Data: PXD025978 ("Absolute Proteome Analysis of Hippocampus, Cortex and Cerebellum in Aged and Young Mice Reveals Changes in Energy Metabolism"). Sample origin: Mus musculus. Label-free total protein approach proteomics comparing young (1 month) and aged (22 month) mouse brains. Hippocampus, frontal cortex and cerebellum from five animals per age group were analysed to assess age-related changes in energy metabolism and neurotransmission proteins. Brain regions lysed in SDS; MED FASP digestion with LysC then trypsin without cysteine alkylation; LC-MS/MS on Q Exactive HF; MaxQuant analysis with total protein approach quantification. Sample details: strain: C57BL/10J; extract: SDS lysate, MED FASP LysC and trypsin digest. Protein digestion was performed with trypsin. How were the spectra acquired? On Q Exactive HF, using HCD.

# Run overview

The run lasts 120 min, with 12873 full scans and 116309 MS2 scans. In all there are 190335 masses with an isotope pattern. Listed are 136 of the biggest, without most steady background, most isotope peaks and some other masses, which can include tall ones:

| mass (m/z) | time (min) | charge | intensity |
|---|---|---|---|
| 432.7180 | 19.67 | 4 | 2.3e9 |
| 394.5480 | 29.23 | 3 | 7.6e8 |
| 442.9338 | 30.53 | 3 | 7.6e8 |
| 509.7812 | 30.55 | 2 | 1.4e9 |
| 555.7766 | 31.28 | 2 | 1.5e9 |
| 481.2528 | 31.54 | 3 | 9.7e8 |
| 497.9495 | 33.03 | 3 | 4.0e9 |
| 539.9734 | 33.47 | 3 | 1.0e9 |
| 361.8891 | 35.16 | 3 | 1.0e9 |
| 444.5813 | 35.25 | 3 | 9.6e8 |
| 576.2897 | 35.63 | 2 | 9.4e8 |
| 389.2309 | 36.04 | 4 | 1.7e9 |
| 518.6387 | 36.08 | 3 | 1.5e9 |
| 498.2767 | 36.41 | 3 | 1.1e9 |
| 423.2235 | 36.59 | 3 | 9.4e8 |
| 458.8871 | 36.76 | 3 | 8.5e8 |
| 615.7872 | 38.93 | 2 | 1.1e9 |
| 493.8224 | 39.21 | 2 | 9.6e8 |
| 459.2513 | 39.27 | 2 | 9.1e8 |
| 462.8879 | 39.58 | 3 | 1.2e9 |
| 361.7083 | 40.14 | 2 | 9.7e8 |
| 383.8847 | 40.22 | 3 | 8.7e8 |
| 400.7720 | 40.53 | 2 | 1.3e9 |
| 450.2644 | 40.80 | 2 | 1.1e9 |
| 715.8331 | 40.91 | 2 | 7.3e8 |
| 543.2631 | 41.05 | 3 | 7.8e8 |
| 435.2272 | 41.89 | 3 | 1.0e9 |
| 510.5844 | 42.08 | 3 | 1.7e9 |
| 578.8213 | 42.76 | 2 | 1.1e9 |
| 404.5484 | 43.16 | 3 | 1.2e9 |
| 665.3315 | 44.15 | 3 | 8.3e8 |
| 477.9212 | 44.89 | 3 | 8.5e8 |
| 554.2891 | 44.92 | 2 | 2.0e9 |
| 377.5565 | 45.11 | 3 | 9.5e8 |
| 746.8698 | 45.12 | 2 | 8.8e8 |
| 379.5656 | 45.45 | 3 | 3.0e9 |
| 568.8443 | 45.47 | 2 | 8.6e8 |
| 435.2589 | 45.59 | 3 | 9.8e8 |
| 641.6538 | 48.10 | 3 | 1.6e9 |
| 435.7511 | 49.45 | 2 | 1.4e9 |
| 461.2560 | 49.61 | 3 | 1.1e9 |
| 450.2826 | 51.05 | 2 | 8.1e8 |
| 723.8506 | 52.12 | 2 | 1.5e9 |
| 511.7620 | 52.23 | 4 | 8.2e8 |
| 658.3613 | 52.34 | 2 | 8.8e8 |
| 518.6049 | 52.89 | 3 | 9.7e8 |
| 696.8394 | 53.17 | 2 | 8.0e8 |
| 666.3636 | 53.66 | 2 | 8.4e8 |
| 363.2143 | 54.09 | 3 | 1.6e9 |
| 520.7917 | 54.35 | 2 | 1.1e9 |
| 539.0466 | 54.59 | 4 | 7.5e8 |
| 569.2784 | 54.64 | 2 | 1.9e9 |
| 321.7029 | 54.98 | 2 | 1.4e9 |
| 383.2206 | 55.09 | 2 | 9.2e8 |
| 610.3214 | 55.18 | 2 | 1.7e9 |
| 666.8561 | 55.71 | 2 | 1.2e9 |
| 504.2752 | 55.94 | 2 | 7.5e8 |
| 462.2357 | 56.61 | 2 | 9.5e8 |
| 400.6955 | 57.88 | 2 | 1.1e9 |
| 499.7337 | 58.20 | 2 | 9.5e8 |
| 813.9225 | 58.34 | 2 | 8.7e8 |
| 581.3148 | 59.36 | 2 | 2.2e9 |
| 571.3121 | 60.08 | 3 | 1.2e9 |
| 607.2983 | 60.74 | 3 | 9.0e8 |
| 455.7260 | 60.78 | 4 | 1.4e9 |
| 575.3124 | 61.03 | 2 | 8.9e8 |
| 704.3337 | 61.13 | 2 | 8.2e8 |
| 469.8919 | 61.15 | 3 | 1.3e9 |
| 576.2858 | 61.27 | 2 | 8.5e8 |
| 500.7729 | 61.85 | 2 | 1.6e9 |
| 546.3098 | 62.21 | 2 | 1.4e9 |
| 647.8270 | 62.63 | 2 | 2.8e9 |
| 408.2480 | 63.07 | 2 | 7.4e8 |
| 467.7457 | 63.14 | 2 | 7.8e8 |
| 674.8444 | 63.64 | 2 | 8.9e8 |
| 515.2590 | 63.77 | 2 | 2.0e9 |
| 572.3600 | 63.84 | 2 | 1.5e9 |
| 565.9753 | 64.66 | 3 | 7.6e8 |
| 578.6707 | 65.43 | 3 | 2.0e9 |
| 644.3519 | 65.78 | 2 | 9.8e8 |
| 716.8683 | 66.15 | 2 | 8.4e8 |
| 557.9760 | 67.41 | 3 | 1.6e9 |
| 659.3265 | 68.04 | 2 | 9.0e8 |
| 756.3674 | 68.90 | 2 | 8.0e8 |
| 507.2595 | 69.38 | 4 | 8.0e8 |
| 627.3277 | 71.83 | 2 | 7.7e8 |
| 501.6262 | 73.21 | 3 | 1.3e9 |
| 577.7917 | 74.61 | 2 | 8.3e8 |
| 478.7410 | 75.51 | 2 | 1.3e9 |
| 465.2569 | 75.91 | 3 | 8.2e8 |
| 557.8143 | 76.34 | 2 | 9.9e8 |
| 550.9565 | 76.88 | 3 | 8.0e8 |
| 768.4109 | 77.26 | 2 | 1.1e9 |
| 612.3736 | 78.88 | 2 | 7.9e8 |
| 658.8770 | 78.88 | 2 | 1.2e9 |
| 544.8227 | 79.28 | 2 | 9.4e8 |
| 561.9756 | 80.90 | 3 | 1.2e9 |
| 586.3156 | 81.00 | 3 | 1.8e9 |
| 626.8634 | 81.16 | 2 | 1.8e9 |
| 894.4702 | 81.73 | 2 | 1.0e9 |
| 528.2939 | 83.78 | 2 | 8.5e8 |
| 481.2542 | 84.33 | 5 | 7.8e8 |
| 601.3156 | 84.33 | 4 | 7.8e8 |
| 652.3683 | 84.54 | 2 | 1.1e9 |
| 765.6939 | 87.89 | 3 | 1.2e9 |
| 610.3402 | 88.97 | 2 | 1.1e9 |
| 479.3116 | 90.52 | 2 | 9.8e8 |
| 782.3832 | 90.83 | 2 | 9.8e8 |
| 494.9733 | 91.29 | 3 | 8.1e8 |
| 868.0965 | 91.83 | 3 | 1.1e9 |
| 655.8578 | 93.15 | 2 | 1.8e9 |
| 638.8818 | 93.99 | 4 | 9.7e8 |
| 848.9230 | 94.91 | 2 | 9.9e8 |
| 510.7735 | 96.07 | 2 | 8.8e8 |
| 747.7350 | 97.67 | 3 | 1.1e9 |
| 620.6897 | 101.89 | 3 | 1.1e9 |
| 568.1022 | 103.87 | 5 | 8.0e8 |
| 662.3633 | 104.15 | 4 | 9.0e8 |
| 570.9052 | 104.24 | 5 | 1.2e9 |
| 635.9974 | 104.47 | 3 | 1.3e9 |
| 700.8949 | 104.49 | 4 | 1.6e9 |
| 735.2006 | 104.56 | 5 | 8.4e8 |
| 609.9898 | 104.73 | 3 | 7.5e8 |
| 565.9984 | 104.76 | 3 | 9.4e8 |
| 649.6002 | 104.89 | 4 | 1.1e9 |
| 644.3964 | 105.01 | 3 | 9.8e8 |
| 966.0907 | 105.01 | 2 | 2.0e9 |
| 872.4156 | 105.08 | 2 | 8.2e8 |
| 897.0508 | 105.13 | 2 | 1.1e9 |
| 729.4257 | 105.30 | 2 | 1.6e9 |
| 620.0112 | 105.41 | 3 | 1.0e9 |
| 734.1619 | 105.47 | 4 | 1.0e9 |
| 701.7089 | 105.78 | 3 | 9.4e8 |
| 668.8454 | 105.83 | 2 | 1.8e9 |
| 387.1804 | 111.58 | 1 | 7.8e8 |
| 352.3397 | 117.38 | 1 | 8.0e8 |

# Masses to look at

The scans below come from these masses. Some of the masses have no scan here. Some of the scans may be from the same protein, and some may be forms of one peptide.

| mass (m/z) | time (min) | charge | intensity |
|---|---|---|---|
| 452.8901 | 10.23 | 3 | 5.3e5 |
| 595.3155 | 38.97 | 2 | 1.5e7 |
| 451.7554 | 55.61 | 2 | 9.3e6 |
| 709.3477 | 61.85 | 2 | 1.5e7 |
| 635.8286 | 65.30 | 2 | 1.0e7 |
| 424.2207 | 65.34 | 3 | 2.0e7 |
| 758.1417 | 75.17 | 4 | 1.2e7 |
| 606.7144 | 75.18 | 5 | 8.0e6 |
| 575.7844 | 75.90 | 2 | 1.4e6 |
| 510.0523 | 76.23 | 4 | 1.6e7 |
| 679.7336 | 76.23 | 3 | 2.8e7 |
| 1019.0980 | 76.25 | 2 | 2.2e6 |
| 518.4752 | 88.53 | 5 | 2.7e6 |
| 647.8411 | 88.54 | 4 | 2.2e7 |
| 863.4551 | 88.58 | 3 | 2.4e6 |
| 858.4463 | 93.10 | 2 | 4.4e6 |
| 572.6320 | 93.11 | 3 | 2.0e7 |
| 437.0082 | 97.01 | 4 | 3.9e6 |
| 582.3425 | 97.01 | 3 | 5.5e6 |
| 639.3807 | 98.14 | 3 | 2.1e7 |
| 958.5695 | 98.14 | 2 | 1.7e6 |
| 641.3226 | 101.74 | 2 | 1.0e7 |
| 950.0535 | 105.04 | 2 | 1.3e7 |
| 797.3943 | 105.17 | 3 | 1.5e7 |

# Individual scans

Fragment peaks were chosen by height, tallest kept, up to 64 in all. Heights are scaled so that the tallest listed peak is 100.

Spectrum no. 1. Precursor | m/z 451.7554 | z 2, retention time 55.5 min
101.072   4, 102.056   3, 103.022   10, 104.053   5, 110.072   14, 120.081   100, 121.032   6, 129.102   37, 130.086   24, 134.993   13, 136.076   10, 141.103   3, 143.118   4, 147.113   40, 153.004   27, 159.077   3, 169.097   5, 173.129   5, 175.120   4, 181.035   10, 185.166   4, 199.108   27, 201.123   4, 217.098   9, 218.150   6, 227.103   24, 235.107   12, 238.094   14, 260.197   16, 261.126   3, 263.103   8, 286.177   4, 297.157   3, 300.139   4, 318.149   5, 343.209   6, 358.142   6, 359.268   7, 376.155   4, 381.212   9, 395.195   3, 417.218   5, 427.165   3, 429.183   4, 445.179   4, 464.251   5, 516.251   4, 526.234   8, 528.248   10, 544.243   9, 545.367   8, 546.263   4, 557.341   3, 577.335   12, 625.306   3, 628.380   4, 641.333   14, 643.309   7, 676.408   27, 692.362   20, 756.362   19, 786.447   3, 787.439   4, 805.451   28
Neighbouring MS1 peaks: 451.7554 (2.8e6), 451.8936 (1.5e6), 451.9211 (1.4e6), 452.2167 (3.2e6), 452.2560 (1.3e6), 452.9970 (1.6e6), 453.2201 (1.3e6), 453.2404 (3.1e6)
Matched peaks: 147.113 [y1], 260.197 [y2], 359.268 [y3], 545.367 [y5], 676.408 [y6], 805.451 [y7], 227.103 [b2], 358.142 [b3], 445.179 [b4], 544.243 [b5], 643.309 [b6], 129.102 [y1-H2O], 130.086 [y1-NH3], 787.439 [y7-H2O], 427.165 [b4-H2O], 526.234 [b5-H2O], 625.306 [b6-H2O], 199.108 [a2], 516.251 [a5], 286.177 [SVV internal], 300.139 [MSV-H2O internal], 318.149 [MSV internal], 417.218 [MSVV internal], 102.056 [imm. E], 104.053 [imm. M]
Plausible peptides:
- PEMSVVLK (prob. 99%)

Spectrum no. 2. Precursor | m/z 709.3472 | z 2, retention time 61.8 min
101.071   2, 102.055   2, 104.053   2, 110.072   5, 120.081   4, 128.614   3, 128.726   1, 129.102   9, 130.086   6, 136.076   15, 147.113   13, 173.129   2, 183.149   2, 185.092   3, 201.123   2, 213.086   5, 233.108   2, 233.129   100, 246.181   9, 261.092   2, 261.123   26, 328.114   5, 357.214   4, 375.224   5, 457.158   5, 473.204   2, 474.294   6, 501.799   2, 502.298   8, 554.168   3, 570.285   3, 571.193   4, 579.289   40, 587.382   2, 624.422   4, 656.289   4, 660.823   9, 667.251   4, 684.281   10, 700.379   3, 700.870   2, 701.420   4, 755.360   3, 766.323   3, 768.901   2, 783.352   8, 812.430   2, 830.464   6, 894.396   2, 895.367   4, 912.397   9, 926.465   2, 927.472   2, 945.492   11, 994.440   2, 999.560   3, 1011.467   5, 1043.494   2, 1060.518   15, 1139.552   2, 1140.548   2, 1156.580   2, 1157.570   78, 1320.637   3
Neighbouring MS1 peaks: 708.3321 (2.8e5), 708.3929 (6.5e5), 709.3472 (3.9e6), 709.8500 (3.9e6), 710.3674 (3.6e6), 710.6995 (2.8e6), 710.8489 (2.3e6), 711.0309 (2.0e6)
Matched peaks: 147.113 [y1], 246.181 [y2], 375.224 [y3], 474.294 [y4], 587.382 [y5], 701.420 [y6], 830.464 [y7], 945.492 [y8], 1060.518 [y9], 1157.570 [y10], 579.289 [y10^2], 1320.637 [y11], 660.823 [y11^2], 261.123 [b2], 473.204 [b4], 129.102 [y1-H2O], 130.086 [y1-NH3], 357.214 [y3-H2O], 927.472 [y8-H2O], 1043.494 [y9-NH3], 1139.552 [y10-H2O], 1140.548 [y10-NH3], 570.285 [y10-H2O^2], 233.129 [a2], 185.092 [PD-CO internal], 213.086 [PD internal], 328.114 [PDD internal], 457.158 [PDDE internal], 684.281 [PDDENL internal], 102.055 [imm. E], 136.076 [imm. Y]
Plausible peptides:
- PYPDDENLVEVK (prob. 99%)

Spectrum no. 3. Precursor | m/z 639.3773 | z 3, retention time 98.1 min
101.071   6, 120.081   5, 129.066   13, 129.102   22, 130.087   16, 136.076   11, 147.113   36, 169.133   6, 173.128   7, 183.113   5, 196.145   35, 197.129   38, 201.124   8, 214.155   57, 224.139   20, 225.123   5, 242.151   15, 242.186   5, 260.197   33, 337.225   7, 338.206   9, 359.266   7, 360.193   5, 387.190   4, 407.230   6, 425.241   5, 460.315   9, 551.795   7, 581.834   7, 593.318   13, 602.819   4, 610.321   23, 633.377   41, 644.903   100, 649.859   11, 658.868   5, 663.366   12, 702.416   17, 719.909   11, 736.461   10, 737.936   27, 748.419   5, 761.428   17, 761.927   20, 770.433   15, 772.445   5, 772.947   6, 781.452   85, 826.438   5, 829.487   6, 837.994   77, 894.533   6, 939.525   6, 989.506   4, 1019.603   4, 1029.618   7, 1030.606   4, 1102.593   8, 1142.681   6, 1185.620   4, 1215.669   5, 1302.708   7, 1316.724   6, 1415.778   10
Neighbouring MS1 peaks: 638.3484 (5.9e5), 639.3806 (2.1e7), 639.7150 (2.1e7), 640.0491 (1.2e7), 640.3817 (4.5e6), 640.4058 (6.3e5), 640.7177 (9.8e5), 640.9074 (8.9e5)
Matched peaks: 147.113 [y1], 260.197 [y2], 359.266 [y3], 460.315 [y4], 736.461 [y6], 644.903 [y11^2], 702.416 [y12^2], 737.936 [y13^2], 781.452 [y14^2], 837.994 [y15^2], 894.533 [y16^2], 242.151 [b2], 129.102 [y1-H2O], 130.087 [y1-NH3], 242.186 [y2-H2O], 772.445 [y14-H2O^2], 829.487 [y15-NH3^2], 224.139 [b2-H2O], 225.123 [b2-NH3], 337.225 [b3-H2O], 338.206 [b3-NH3], 425.241 [b4-NH3], 610.321 [b6-H2O], 581.834 [b11-H2O^2], 663.366 [b12-H2O^2], 719.909 [b13-H2O^2], 770.433 [b14-H2O^2], 101.071 [a1], 214.155 [a2], 633.377 [precursor-H2O^3], 169.133 [PV-CO internal], 173.128 [LS-CO internal], 183.113 [LS-H2O internal], 197.129 [PV internal], 201.124 [LS internal], 360.193 [PVY internal], 387.190 [LSAD internal], 136.076 [imm. Y], 772.947 [y14-H2O^2 isotope]
Plausible peptides:
- QILSADLRSPVYLTVLK (prob. 99%)

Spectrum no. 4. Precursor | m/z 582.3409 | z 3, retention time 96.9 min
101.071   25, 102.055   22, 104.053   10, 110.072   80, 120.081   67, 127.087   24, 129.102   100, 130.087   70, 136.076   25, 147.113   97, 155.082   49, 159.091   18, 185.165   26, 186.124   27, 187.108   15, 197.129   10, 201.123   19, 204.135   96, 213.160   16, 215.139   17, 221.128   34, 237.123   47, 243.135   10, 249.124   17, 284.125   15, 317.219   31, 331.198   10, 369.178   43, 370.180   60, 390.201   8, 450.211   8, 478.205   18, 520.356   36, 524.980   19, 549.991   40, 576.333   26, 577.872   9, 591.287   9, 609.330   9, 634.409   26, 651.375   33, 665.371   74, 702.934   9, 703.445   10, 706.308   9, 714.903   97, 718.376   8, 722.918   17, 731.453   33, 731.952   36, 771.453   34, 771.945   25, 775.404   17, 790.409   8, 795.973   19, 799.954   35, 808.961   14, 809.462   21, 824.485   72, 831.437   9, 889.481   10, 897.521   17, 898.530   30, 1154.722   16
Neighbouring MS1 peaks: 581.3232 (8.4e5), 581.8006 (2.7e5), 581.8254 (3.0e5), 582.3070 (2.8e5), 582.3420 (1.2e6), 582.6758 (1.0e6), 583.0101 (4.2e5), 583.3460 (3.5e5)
Matched peaks: 147.113 [y1], 204.135 [y2], 317.219 [y3], 520.356 [y10^2], 1154.722 [y11], 577.872 [y11^2], 634.409 [y12^2], 702.934 [y13^2], 731.453 [y14^2], 795.973 [y15^2], 824.485 [y16^2], 549.991 [y16^3], 155.082 [b2], 284.125 [b3], 478.205 [b5], 591.287 [b6], 706.308 [b7], 665.371 [b13^2], 714.903 [b14^2], 771.453 [b15^2], 799.954 [b16^2], 129.102 [y1-H2O], 130.087 [y1-NH3], 186.124 [y2-H2O], 187.108 [y2-NH3], 127.087 [a2], 450.211 [a5], 576.333 [precursor-H2O^3], 185.165 [LV-CO internal], 213.160 [LV internal], 102.055 [imm. E], 110.072 [imm. H], 731.952 [y14^2 isotope]
Plausible peptides:
- PGEGHLDALLRGLVLGK (prob. 99%)

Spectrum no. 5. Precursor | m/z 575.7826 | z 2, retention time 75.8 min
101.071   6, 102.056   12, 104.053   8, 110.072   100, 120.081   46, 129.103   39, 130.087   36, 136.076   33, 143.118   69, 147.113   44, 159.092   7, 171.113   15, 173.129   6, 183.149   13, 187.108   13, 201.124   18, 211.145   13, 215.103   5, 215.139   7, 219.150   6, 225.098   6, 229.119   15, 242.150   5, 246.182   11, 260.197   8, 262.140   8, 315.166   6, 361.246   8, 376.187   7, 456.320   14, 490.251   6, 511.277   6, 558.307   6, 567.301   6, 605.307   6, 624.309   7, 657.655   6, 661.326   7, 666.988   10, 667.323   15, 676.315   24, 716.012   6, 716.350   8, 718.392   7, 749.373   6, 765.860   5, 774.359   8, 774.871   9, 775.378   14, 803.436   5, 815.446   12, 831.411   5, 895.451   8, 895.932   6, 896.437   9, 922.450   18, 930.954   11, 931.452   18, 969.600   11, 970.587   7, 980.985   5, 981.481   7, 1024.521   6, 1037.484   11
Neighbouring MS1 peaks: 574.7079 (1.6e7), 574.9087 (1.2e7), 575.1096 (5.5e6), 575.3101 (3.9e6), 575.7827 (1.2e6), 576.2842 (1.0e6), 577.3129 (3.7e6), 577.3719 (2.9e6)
Matched peaks: 147.113 [y1], 262.140 [y2], 490.251 [y4], 676.315 [y6], 775.378 [y7], 922.450 [y8], 1037.484 [y9], 229.119 [b2], 376.187 [b3], 661.326 [b6], 129.103 [y1-H2O], 130.087 [y1-NH3], 201.124 [a2], 102.056 [imm. E], 120.081 [imm. F]
Plausible peptides:
- IDFVGELN[Deamidated]DK (prob. 90%)

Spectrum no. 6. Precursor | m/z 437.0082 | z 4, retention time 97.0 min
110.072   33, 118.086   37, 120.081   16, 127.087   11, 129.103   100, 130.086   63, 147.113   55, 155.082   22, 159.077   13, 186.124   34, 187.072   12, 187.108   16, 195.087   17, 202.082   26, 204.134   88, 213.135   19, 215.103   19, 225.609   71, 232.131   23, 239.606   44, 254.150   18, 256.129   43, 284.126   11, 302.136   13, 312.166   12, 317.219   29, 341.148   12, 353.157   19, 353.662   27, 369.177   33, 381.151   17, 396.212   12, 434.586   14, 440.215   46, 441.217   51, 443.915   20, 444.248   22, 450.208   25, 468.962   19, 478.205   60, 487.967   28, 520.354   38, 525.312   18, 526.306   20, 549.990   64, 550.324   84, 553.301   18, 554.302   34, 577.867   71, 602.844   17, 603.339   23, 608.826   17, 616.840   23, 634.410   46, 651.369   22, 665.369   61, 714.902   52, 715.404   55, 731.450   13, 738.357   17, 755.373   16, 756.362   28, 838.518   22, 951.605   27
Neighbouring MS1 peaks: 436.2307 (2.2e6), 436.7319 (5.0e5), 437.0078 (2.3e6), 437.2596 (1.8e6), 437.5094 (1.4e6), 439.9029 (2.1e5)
Same neutral mass as scan 4, in a different charge state and at about the same time. The peaks in common include scan 4's y1, y2, y3, y10^2, y11^2, y12^2, y14^2 and y16^3.
Matched peaks: 147.113 [y1], 204.134 [y2], 317.219 [y3], 520.354 [y10^2], 577.867 [y11^2], 634.410 [y12^2], 468.962 [y13^3], 731.450 [y14^2], 487.967 [y14^3], 549.990 [y16^3], 155.082 [b2], 284.126 [b3], 341.148 [b4], 478.205 [b5], 239.606 [b5^2], 353.662 [b7^2], 608.826 [b12^2], 665.369 [b13^2], 443.915 [b13^3], 714.902 [b14^2], 129.103 [y1-H2O], 130.086 [y1-NH3], 186.124 [y2-H2O], 187.108 [y2-NH3], 127.087 [a2], 256.129 [a3], 450.208 [a5], 159.077 [GE-CO internal], 187.072 [GE internal], 195.087 [GH internal], 381.151 [GEGH internal], 110.072 [imm. H], 444.248 [b13^3 isotope], 550.324 [y16^3 isotope], 715.404 [b14^2 isotope]
Plausible peptides:
- PGEGHLDALLRGLVLGK (prob. 99%)

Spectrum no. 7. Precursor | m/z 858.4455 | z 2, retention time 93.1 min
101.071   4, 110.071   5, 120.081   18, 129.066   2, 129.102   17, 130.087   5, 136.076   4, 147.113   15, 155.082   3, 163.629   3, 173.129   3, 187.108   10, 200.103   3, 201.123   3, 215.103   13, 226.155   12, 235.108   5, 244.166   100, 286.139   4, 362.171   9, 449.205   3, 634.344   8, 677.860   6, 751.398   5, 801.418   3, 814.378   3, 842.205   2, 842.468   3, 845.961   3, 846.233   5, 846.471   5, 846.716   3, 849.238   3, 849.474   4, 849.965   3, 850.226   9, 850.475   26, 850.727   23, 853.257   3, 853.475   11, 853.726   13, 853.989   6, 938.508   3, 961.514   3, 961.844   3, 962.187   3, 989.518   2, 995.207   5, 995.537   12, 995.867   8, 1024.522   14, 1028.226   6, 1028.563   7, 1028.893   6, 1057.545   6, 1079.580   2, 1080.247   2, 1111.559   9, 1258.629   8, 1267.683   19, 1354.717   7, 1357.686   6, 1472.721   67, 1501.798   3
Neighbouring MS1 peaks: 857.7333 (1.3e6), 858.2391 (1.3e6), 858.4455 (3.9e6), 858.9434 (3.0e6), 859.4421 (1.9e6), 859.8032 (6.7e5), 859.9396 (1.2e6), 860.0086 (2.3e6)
Matched peaks: 147.113 [y1], 244.166 [y2], 1057.545 [y9], 1267.683 [y11], 634.344 [y11^2], 1354.717 [y12], 677.860 [y12^2], 1501.798 [y13], 751.398 [y13^2], 215.103 [b2], 362.171 [b3], 449.205 [b4], 1357.686 [b12], 1472.721 [b13], 129.102 [y1-H2O], 130.087 [y1-NH3], 226.155 [y2-H2O], 853.475 [y7-H2O], 187.108 [a2], 235.108 [FS internal], 120.081 [imm. F]
Plausible peptides:
- DVFSPIGERLGWDPK (prob. 99%)

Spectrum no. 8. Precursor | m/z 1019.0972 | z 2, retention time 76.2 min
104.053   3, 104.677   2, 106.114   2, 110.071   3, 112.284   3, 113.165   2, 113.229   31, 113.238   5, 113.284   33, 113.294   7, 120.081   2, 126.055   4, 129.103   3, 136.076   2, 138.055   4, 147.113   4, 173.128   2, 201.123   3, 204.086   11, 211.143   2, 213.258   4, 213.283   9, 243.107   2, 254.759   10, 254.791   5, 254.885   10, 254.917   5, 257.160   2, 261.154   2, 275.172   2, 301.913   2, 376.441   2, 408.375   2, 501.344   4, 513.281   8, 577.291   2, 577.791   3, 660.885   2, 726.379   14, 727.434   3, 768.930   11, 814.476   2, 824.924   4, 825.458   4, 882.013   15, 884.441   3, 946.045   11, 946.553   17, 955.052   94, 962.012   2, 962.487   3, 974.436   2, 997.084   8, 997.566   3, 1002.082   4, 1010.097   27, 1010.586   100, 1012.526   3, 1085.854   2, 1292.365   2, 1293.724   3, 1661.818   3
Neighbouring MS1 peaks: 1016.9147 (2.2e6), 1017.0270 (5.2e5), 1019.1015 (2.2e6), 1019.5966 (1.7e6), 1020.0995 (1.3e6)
Matched peaks: 147.113 [y1], 275.172 [y2], 501.344 [y4], 727.434 [y6], 814.476 [y7], 513.281 [b4], 768.930 [b14^2], 882.013 [b16^2], 946.045 [b17^2], 129.103 [y1-H2O], 257.160 [y2-H2O], 1293.724 [b12-NH3], 1010.097 [precursor-H2O^2], 1010.586 [precursor-NH3^2], 946.553 [b17^2 isotope]
Plausible peptides:
- NRIERVLGATLSPELIQK (prob. 90%)

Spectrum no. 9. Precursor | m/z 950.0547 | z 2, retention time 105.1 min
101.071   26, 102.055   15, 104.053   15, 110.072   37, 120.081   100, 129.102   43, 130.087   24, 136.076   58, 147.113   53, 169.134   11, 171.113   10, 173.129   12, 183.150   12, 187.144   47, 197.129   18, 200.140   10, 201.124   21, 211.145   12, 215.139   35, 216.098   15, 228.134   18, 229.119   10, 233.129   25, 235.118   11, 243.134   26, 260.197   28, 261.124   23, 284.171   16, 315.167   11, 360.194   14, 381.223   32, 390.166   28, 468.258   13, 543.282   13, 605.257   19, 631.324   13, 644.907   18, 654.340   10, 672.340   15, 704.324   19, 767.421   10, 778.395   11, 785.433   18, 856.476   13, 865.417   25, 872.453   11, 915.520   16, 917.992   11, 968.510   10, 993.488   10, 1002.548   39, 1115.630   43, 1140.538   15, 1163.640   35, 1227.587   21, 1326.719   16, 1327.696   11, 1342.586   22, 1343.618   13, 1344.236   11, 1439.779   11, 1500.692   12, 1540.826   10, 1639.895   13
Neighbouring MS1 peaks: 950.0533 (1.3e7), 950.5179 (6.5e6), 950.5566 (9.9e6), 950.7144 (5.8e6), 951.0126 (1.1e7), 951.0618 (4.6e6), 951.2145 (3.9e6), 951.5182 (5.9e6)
Compared with scan 3, this peptide measures about 17.02 Da lighter. Recurring here: that scan's y1, y2 and y11^2.
Matched peaks: 147.113 [y1], 260.197 [y2], 644.907 [y11^2], 1163.640 [b11], 1326.719 [b12], 1439.779 [b13], 1540.826 [b14], 1639.895 [b15], 129.102 [y1-H2O], 130.087 [y1-NH3], 197.129 [a2], 360.194 [PVY internal], 101.071 [imm. Q], 136.076 [imm. Y]
Plausible peptides:
- [Gln->pyro-Glu]-QILSADLRSPVYLTVLK (prob. 65%)
- TLETHSNKTSTVLKVLK (prob. 25%)
Another sequence also explains some of the peaks.
Likely also present: TLTEINIAFLPYESQVYSLDSADSFQSFYSPHK, charge 4, m/z 950.21; its peaks: 215.139 [b2], 284.171 [y2], 381.223 [y3], 468.258 [y4], 631.324 [y5], 856.476 [b8], 865.417 [y7], 1227.587 [y10]

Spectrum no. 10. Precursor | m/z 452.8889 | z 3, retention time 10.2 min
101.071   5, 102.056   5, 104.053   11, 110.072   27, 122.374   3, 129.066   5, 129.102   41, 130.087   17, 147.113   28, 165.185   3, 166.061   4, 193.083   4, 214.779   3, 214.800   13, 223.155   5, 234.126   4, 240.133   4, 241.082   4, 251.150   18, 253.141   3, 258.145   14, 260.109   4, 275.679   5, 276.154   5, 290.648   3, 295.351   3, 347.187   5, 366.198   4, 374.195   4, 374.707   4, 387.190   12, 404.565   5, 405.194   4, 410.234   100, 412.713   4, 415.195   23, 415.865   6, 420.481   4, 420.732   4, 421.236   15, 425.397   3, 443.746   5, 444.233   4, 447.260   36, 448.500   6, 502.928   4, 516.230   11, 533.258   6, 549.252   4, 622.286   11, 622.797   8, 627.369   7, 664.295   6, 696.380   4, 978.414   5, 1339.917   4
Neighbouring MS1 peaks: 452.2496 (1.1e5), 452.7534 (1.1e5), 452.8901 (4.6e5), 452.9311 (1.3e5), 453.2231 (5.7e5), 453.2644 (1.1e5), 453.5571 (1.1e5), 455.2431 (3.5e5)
Matched peaks: 147.113 [y1], 276.154 [y2], 405.194 [y3], 533.258 [y4], 664.295 [y5], 978.414 [y8], 622.286 [y10^2], 415.195 [y10^3], 251.150 [b2], 347.187 [b6^2], 412.713 [b7^2], 129.102 [y1-H2O], 130.087 [y1-NH3], 258.145 [y2-H2O], 387.190 [y3-H2O], 516.230 [y4-NH3], 223.155 [a2], 101.071 [imm. Q], 102.056 [imm. E], 104.053 [imm. M], 110.072 [imm. H]
Plausible peptides:
- LHKQADMQEEK (prob. 90%)

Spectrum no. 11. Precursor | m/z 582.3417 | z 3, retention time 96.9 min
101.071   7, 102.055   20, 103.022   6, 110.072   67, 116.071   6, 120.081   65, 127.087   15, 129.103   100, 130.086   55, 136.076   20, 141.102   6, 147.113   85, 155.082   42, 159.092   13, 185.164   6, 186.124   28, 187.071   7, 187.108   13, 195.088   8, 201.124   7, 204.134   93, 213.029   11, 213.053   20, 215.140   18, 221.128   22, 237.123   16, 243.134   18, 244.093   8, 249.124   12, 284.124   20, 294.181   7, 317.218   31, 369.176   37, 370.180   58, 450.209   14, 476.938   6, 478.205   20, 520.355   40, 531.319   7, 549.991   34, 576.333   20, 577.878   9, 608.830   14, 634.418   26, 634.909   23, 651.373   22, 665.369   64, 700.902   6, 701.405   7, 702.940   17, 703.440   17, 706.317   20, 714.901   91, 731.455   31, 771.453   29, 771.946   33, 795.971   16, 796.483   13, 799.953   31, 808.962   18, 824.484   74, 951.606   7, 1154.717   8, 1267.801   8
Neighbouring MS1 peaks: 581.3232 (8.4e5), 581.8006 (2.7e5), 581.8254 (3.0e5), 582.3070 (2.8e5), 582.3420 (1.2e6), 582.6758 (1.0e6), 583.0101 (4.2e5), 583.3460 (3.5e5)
The same neutral mass as scan 6, in a different charge state and at about the same time. Shared peaks include that scan's b14^2, y1, y2, y3, y10^2, y12^2, y14^2 and y16^3.
Matched peaks: 147.113 [y1], 204.134 [y2], 317.218 [y3], 520.355 [y10^2], 1154.717 [y11], 1267.801 [y12], 634.418 [y12^2], 702.940 [y13^2], 731.455 [y14^2], 795.971 [y15^2], 824.484 [y16^2], 549.991 [y16^3], 155.082 [b2], 284.124 [b3], 478.205 [b5], 706.317 [b7], 608.830 [b12^2], 665.369 [b13^2], 714.901 [b14^2], 771.453 [b15^2], 799.953 [b16^2], 129.103 [y1-H2O], 130.086 [y1-NH3], 186.124 [y2-H2O], 187.108 [y2-NH3], 127.087 [a2], 450.209 [a5], 576.333 [precursor-H2O^3], 187.071 [GE internal], 195.088 [GH internal], 244.093 [GEG internal], 102.055 [imm. E], 110.072 [imm. H], 703.440 [y13^2 isotope]
Plausible peptides:
- PGEGHLDALLRGLVLGK (prob. 99%)

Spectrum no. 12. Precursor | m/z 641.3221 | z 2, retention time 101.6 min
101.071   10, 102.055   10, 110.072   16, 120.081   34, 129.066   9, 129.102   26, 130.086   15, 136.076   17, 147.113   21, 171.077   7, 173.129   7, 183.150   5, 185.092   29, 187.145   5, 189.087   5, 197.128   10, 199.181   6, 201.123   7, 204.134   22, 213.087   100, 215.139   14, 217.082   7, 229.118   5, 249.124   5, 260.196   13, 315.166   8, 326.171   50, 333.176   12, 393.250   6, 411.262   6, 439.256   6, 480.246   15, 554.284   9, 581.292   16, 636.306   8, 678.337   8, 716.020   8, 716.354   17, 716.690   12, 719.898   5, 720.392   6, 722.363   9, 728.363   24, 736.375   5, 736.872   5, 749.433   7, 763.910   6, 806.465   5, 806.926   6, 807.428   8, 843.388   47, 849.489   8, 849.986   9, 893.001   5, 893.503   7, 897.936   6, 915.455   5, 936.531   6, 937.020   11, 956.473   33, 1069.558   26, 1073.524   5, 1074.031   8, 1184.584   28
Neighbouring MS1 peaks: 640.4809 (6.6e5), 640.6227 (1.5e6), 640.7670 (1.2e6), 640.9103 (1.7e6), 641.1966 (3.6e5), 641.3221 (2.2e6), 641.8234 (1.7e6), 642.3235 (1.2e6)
Matched peaks: 147.113 [y1], 204.134 [y2], 333.176 [y3], 480.246 [y4], 581.292 [y5], 728.363 [y6], 843.388 [y7], 956.473 [y8], 1069.558 [y9], 1184.584 [y10], 213.087 [b2], 326.171 [b3], 439.256 [b4], 554.284 [b5], 129.102 [y1-H2O], 130.086 [y1-NH3], 315.166 [y3-H2O], 185.092 [a2], 411.262 [a4], 201.123 [DL-CO internal], 229.118 [DL internal], 249.124 [FT internal], 102.055 [imm. E], 120.081 [imm. F]
Plausible peptides:
- PDLLDFTFEGK (prob. 99%)

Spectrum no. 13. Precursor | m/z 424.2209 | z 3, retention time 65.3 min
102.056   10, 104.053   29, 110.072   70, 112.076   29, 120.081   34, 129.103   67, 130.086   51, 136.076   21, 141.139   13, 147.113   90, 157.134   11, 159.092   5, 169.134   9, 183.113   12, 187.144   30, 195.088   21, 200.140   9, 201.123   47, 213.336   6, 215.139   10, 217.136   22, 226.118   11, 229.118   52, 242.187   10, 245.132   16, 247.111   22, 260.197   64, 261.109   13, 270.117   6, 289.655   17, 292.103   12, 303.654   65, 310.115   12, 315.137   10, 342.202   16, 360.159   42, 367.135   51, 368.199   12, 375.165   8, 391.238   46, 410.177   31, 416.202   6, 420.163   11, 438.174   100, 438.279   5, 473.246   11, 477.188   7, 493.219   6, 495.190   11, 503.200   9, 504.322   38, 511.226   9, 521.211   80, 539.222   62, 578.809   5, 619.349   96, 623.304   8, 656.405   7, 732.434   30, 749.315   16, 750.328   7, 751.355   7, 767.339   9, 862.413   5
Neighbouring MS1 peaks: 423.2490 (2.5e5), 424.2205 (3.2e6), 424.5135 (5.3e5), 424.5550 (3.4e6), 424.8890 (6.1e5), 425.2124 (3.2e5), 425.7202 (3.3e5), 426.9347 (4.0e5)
Matched peaks: 147.113 [y1], 260.197 [y2], 391.238 [y3], 504.322 [y4], 619.349 [y5], 732.434 [y6], 195.088 [b2], 310.115 [b3], 367.135 [b4], 438.174 [b5], 539.222 [b6], 270.117 [b6^2], 767.339 [b8], 129.103 [y1-H2O], 130.086 [y1-NH3], 242.187 [y2-H2O], 292.103 [b3-H2O], 420.163 [b5-H2O], 521.211 [b6-H2O], 261.109 [b6-H2O^2], 749.315 [b8-H2O], 375.165 [b8-H2O^2], 862.413 [b9-H2O], 410.177 [a5], 511.226 [a6], 187.144 [TL-CO internal], 201.123 [LD-CO internal], 215.139 [TL internal], 217.136 [IM-CO internal], 229.118 [LD internal], 245.132 [IM internal], 342.202 [LDI internal], 360.159 [DIM internal], 473.246 [LDIM internal], 104.053 [imm. M], 110.072 [imm. H]
Plausible peptides:
- HGDGATLDIMLK (prob. 99%)

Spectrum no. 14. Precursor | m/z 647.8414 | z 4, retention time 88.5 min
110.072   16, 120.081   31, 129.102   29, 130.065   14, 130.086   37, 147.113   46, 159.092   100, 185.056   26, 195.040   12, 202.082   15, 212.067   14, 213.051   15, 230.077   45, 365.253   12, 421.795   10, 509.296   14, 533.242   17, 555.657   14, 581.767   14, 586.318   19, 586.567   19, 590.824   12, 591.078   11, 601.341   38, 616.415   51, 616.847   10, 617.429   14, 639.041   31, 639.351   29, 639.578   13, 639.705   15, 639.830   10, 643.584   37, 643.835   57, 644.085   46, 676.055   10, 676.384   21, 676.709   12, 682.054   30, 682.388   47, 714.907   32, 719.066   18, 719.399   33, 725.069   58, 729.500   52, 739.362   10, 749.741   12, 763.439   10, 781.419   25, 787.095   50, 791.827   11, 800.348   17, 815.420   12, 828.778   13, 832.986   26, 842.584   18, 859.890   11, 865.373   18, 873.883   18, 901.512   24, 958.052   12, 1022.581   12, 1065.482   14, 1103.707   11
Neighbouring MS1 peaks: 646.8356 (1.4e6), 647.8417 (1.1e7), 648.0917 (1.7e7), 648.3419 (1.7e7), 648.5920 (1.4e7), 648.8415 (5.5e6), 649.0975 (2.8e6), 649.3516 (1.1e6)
Matched peaks: 147.113 [y1], 616.415 [y5], 729.500 [y6], 365.253 [y6^2], 842.584 [y7], 421.795 [y7^2], 1103.707 [y10], 832.986 [y14^2], 555.657 [y14^3], 901.512 [y15^2], 601.341 [y15^3], 958.052 [y16^2], 639.041 [y16^3], 1022.581 [y17^2], 682.054 [y17^3], 725.069 [y18^3], 787.095 [y19^3], 230.077 [b2], 800.348 [b13^2], 873.883 [b14^2], 739.362 [b18^3], 129.102 [y1-H2O], 130.086 [y1-NH3], 212.067 [b2-H2O], 213.051 [b2-NH3], 865.373 [b14-NH3^2], 202.082 [a2], 643.584 [precursor-NH3^4], 110.072 [imm. H], 120.081 [imm. F], 159.092 [imm. W], 643.835 [precursor-NH3^4 isotope], 644.085 [precursor-NH3^4 2nd isotope], 682.388 [y17^3 isotope]
Plausible peptides:
- DNWEELHNRYQGGFLISRLIK (prob. 99%)

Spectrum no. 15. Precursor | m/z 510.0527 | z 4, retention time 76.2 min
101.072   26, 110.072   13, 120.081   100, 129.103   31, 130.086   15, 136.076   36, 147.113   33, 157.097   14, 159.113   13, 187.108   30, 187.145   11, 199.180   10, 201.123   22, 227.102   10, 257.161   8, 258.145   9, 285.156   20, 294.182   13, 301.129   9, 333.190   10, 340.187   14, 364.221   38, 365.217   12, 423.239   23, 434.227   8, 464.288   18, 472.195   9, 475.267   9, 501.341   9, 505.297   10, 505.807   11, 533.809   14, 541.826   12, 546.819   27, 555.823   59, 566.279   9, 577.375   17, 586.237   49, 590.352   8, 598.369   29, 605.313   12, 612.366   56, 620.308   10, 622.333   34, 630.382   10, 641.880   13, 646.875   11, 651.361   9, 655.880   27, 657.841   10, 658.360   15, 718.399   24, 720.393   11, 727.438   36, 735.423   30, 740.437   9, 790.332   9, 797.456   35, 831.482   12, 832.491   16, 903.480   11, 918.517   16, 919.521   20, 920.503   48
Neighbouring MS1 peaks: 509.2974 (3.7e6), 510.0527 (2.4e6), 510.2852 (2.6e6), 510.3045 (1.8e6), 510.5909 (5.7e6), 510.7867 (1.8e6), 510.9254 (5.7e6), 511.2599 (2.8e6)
Same neutral mass as scan 8, in a different charge state and at about the same time. The peaks in common include that scan's y1, y4 and y6.
Matched peaks: 147.113 [y1], 501.341 [y4], 630.382 [y5], 727.438 [y6], 364.221 [y6^2], 505.297 [b9^2], 555.823 [b10^2], 612.366 [b11^2], 655.880 [b12^2], 129.103 [y1-H2O], 130.086 [y1-NH3], 257.161 [y2-H2O], 258.145 [y2-NH3], 651.361 [b5-H2O], 546.819 [b10-H2O^2], 646.875 [b12-H2O^2], 340.187 [PEL internal], 101.072 [imm. Q]
Plausible peptides:
- NRIERVLGATLSPELIQK (prob. 90%)
Likely also present: VGQIFAAWK, charge 2, m/z 510.29; its peaks: 157.097 [b2], 285.156 [b3], 333.190 [y2], 475.267 [y4], 622.333 [y5], 735.423 [y6], 920.503 [y8]

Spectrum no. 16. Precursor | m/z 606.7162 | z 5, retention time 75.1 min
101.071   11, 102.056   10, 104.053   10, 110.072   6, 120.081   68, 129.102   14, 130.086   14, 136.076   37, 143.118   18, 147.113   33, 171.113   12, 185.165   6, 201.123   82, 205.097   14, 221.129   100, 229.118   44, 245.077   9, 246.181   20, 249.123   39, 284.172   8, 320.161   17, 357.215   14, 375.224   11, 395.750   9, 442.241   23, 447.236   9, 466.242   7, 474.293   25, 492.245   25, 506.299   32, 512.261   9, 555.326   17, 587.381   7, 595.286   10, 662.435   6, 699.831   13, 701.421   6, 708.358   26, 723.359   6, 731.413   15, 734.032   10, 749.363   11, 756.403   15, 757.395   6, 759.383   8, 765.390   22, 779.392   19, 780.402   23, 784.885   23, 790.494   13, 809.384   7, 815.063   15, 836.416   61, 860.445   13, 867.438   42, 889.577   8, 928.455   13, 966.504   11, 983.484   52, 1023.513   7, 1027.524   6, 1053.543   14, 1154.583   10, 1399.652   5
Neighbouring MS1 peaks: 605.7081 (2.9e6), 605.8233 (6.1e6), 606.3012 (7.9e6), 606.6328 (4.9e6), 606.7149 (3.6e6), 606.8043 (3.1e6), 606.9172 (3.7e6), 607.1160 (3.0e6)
Against scan 2, the neutral mass is about 1611.86 Da heavier. Recurring here: scan 2's y1, y2, y3, y4, y5 and y6.
Matched peaks: 147.113 [y1], 246.181 [y2], 375.224 [y3], 474.293 [y4], 587.381 [y5], 701.421 [y6], 442.241 [b4], 555.326 [b5], 756.403 [b7], 734.032 [b19^3], 815.063 [b21^3], 129.102 [y1-H2O], 130.086 [y1-NH3], 357.215 [y3-H2O], 928.455 [y8-NH3], 983.484 [b9-H2O], 492.245 [b9-H2O^2], 102.056 [imm. E], 104.053 [imm. M], 136.076 [imm. Y]
Plausible peptides:
- DRVALSNMNVIDRKPYPDDENLVEVK (prob. 90%)

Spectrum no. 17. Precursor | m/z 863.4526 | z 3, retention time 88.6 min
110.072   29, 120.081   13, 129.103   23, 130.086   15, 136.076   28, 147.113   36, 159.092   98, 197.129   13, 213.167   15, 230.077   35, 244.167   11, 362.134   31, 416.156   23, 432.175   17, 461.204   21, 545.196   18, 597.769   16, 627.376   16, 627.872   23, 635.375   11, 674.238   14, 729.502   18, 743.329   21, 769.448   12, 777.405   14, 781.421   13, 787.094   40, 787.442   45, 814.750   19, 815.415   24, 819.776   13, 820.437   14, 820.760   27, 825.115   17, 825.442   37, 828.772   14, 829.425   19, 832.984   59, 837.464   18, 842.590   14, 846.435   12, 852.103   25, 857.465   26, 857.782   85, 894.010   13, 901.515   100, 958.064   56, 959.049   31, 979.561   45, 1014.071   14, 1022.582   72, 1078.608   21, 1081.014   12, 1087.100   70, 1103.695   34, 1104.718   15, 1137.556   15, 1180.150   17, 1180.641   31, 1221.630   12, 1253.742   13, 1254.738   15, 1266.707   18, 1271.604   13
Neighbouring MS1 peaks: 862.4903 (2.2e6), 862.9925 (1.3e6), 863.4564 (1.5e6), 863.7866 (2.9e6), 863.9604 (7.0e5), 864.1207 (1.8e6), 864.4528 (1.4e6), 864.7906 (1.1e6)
The same neutral mass as scan 14, at another charge and at about the same time. Shared peaks include scan 14's y6, y7, y10, y14^2, y15^2, y16^2, y17^2 and y19^3.
Matched peaks: 147.113 [y1], 729.502 [y6], 842.590 [y7], 1103.695 [y10], 832.984 [y14^2], 901.515 [y15^2], 958.064 [y16^2], 1022.582 [y17^2], 1087.100 [y18^2], 1180.150 [y19^2], 787.094 [y19^3], 825.115 [y20^3], 230.077 [b2], 416.156 [b3], 545.196 [b4], 674.238 [b5], 597.769 [b9^2], 743.329 [b11^2], 1221.630 [b20^2], 129.103 [y1-H2O], 130.086 [y1-NH3], 1014.071 [y17-NH3^2], 857.782 [precursor-NH3^3], 110.072 [imm. H], 120.081 [imm. F], 136.076 [imm. Y], 159.092 [imm. W]
Plausible peptides:
- DNWEELHNRYQGGFLISRLIK (prob. 99%)

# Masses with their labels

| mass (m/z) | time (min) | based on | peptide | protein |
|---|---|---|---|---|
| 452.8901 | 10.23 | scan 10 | LHKQADMQEEK | Npepps |
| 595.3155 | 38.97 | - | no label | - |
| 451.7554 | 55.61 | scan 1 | PEMSVVLK | Npepps |
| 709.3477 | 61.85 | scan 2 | PYPDDENLVEVK | Npepps |
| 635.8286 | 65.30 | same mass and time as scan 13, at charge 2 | HGDGATLDIMLK | Npepps |
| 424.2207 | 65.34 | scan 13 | HGDGATLDIMLK | Npepps |
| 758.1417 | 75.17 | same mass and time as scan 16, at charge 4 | DRVALSNMNVIDRKPYPDDENLVEVK | Npepps |
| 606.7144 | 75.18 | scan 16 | DRVALSNMNVIDRKPYPDDENLVEVK | Npepps |
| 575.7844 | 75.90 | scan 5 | IDFVGELN[Deamidated]DK | Npepps |
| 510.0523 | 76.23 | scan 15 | NRIERVLGATLSPELIQK | Npepps |
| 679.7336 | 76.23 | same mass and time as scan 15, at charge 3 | NRIERVLGATLSPELIQK | Npepps |
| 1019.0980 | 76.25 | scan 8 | NRIERVLGATLSPELIQK | Npepps |
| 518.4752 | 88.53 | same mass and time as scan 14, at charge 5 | DNWEELHNRYQGGFLISRLIK | Npepps |
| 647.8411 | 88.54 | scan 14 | DNWEELHNRYQGGFLISRLIK | Npepps |
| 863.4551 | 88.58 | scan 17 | DNWEELHNRYQGGFLISRLIK | Npepps |
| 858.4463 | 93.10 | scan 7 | DVFSPIGERLGWDPK | Npepps |
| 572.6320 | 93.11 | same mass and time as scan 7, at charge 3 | DVFSPIGERLGWDPK | Npepps |
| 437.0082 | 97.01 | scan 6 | PGEGHLDALLRGLVLGK | Npepps |
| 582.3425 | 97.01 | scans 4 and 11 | PGEGHLDALLRGLVLGK | Npepps |
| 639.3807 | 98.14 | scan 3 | QILSADLRSPVYLTVLK | Npepps |
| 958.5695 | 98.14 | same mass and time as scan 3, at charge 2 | QILSADLRSPVYLTVLK | Npepps |
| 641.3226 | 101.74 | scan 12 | PDLLDFTFEGK | Npepps |
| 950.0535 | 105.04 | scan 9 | [Gln->pyro-Glu]-QILSADLRSPVYLTVLK (uncertain) | Npepps, if the peptide is right |
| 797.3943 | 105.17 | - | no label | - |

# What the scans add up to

- Scans 1, 2, 3, 4, 5, 6, 7, 8, 10, 11, 12, 13, 14, 15, 16 and 17: 12 peptides of Puromycin-sensitive aminopeptidase (Npepps, Q11011). These scans cover residues 70-80, 147-156, 210-235, 565-572, 682-713, 738-795 and 834-854 of its 920 residues. Scan 9 may belong here too.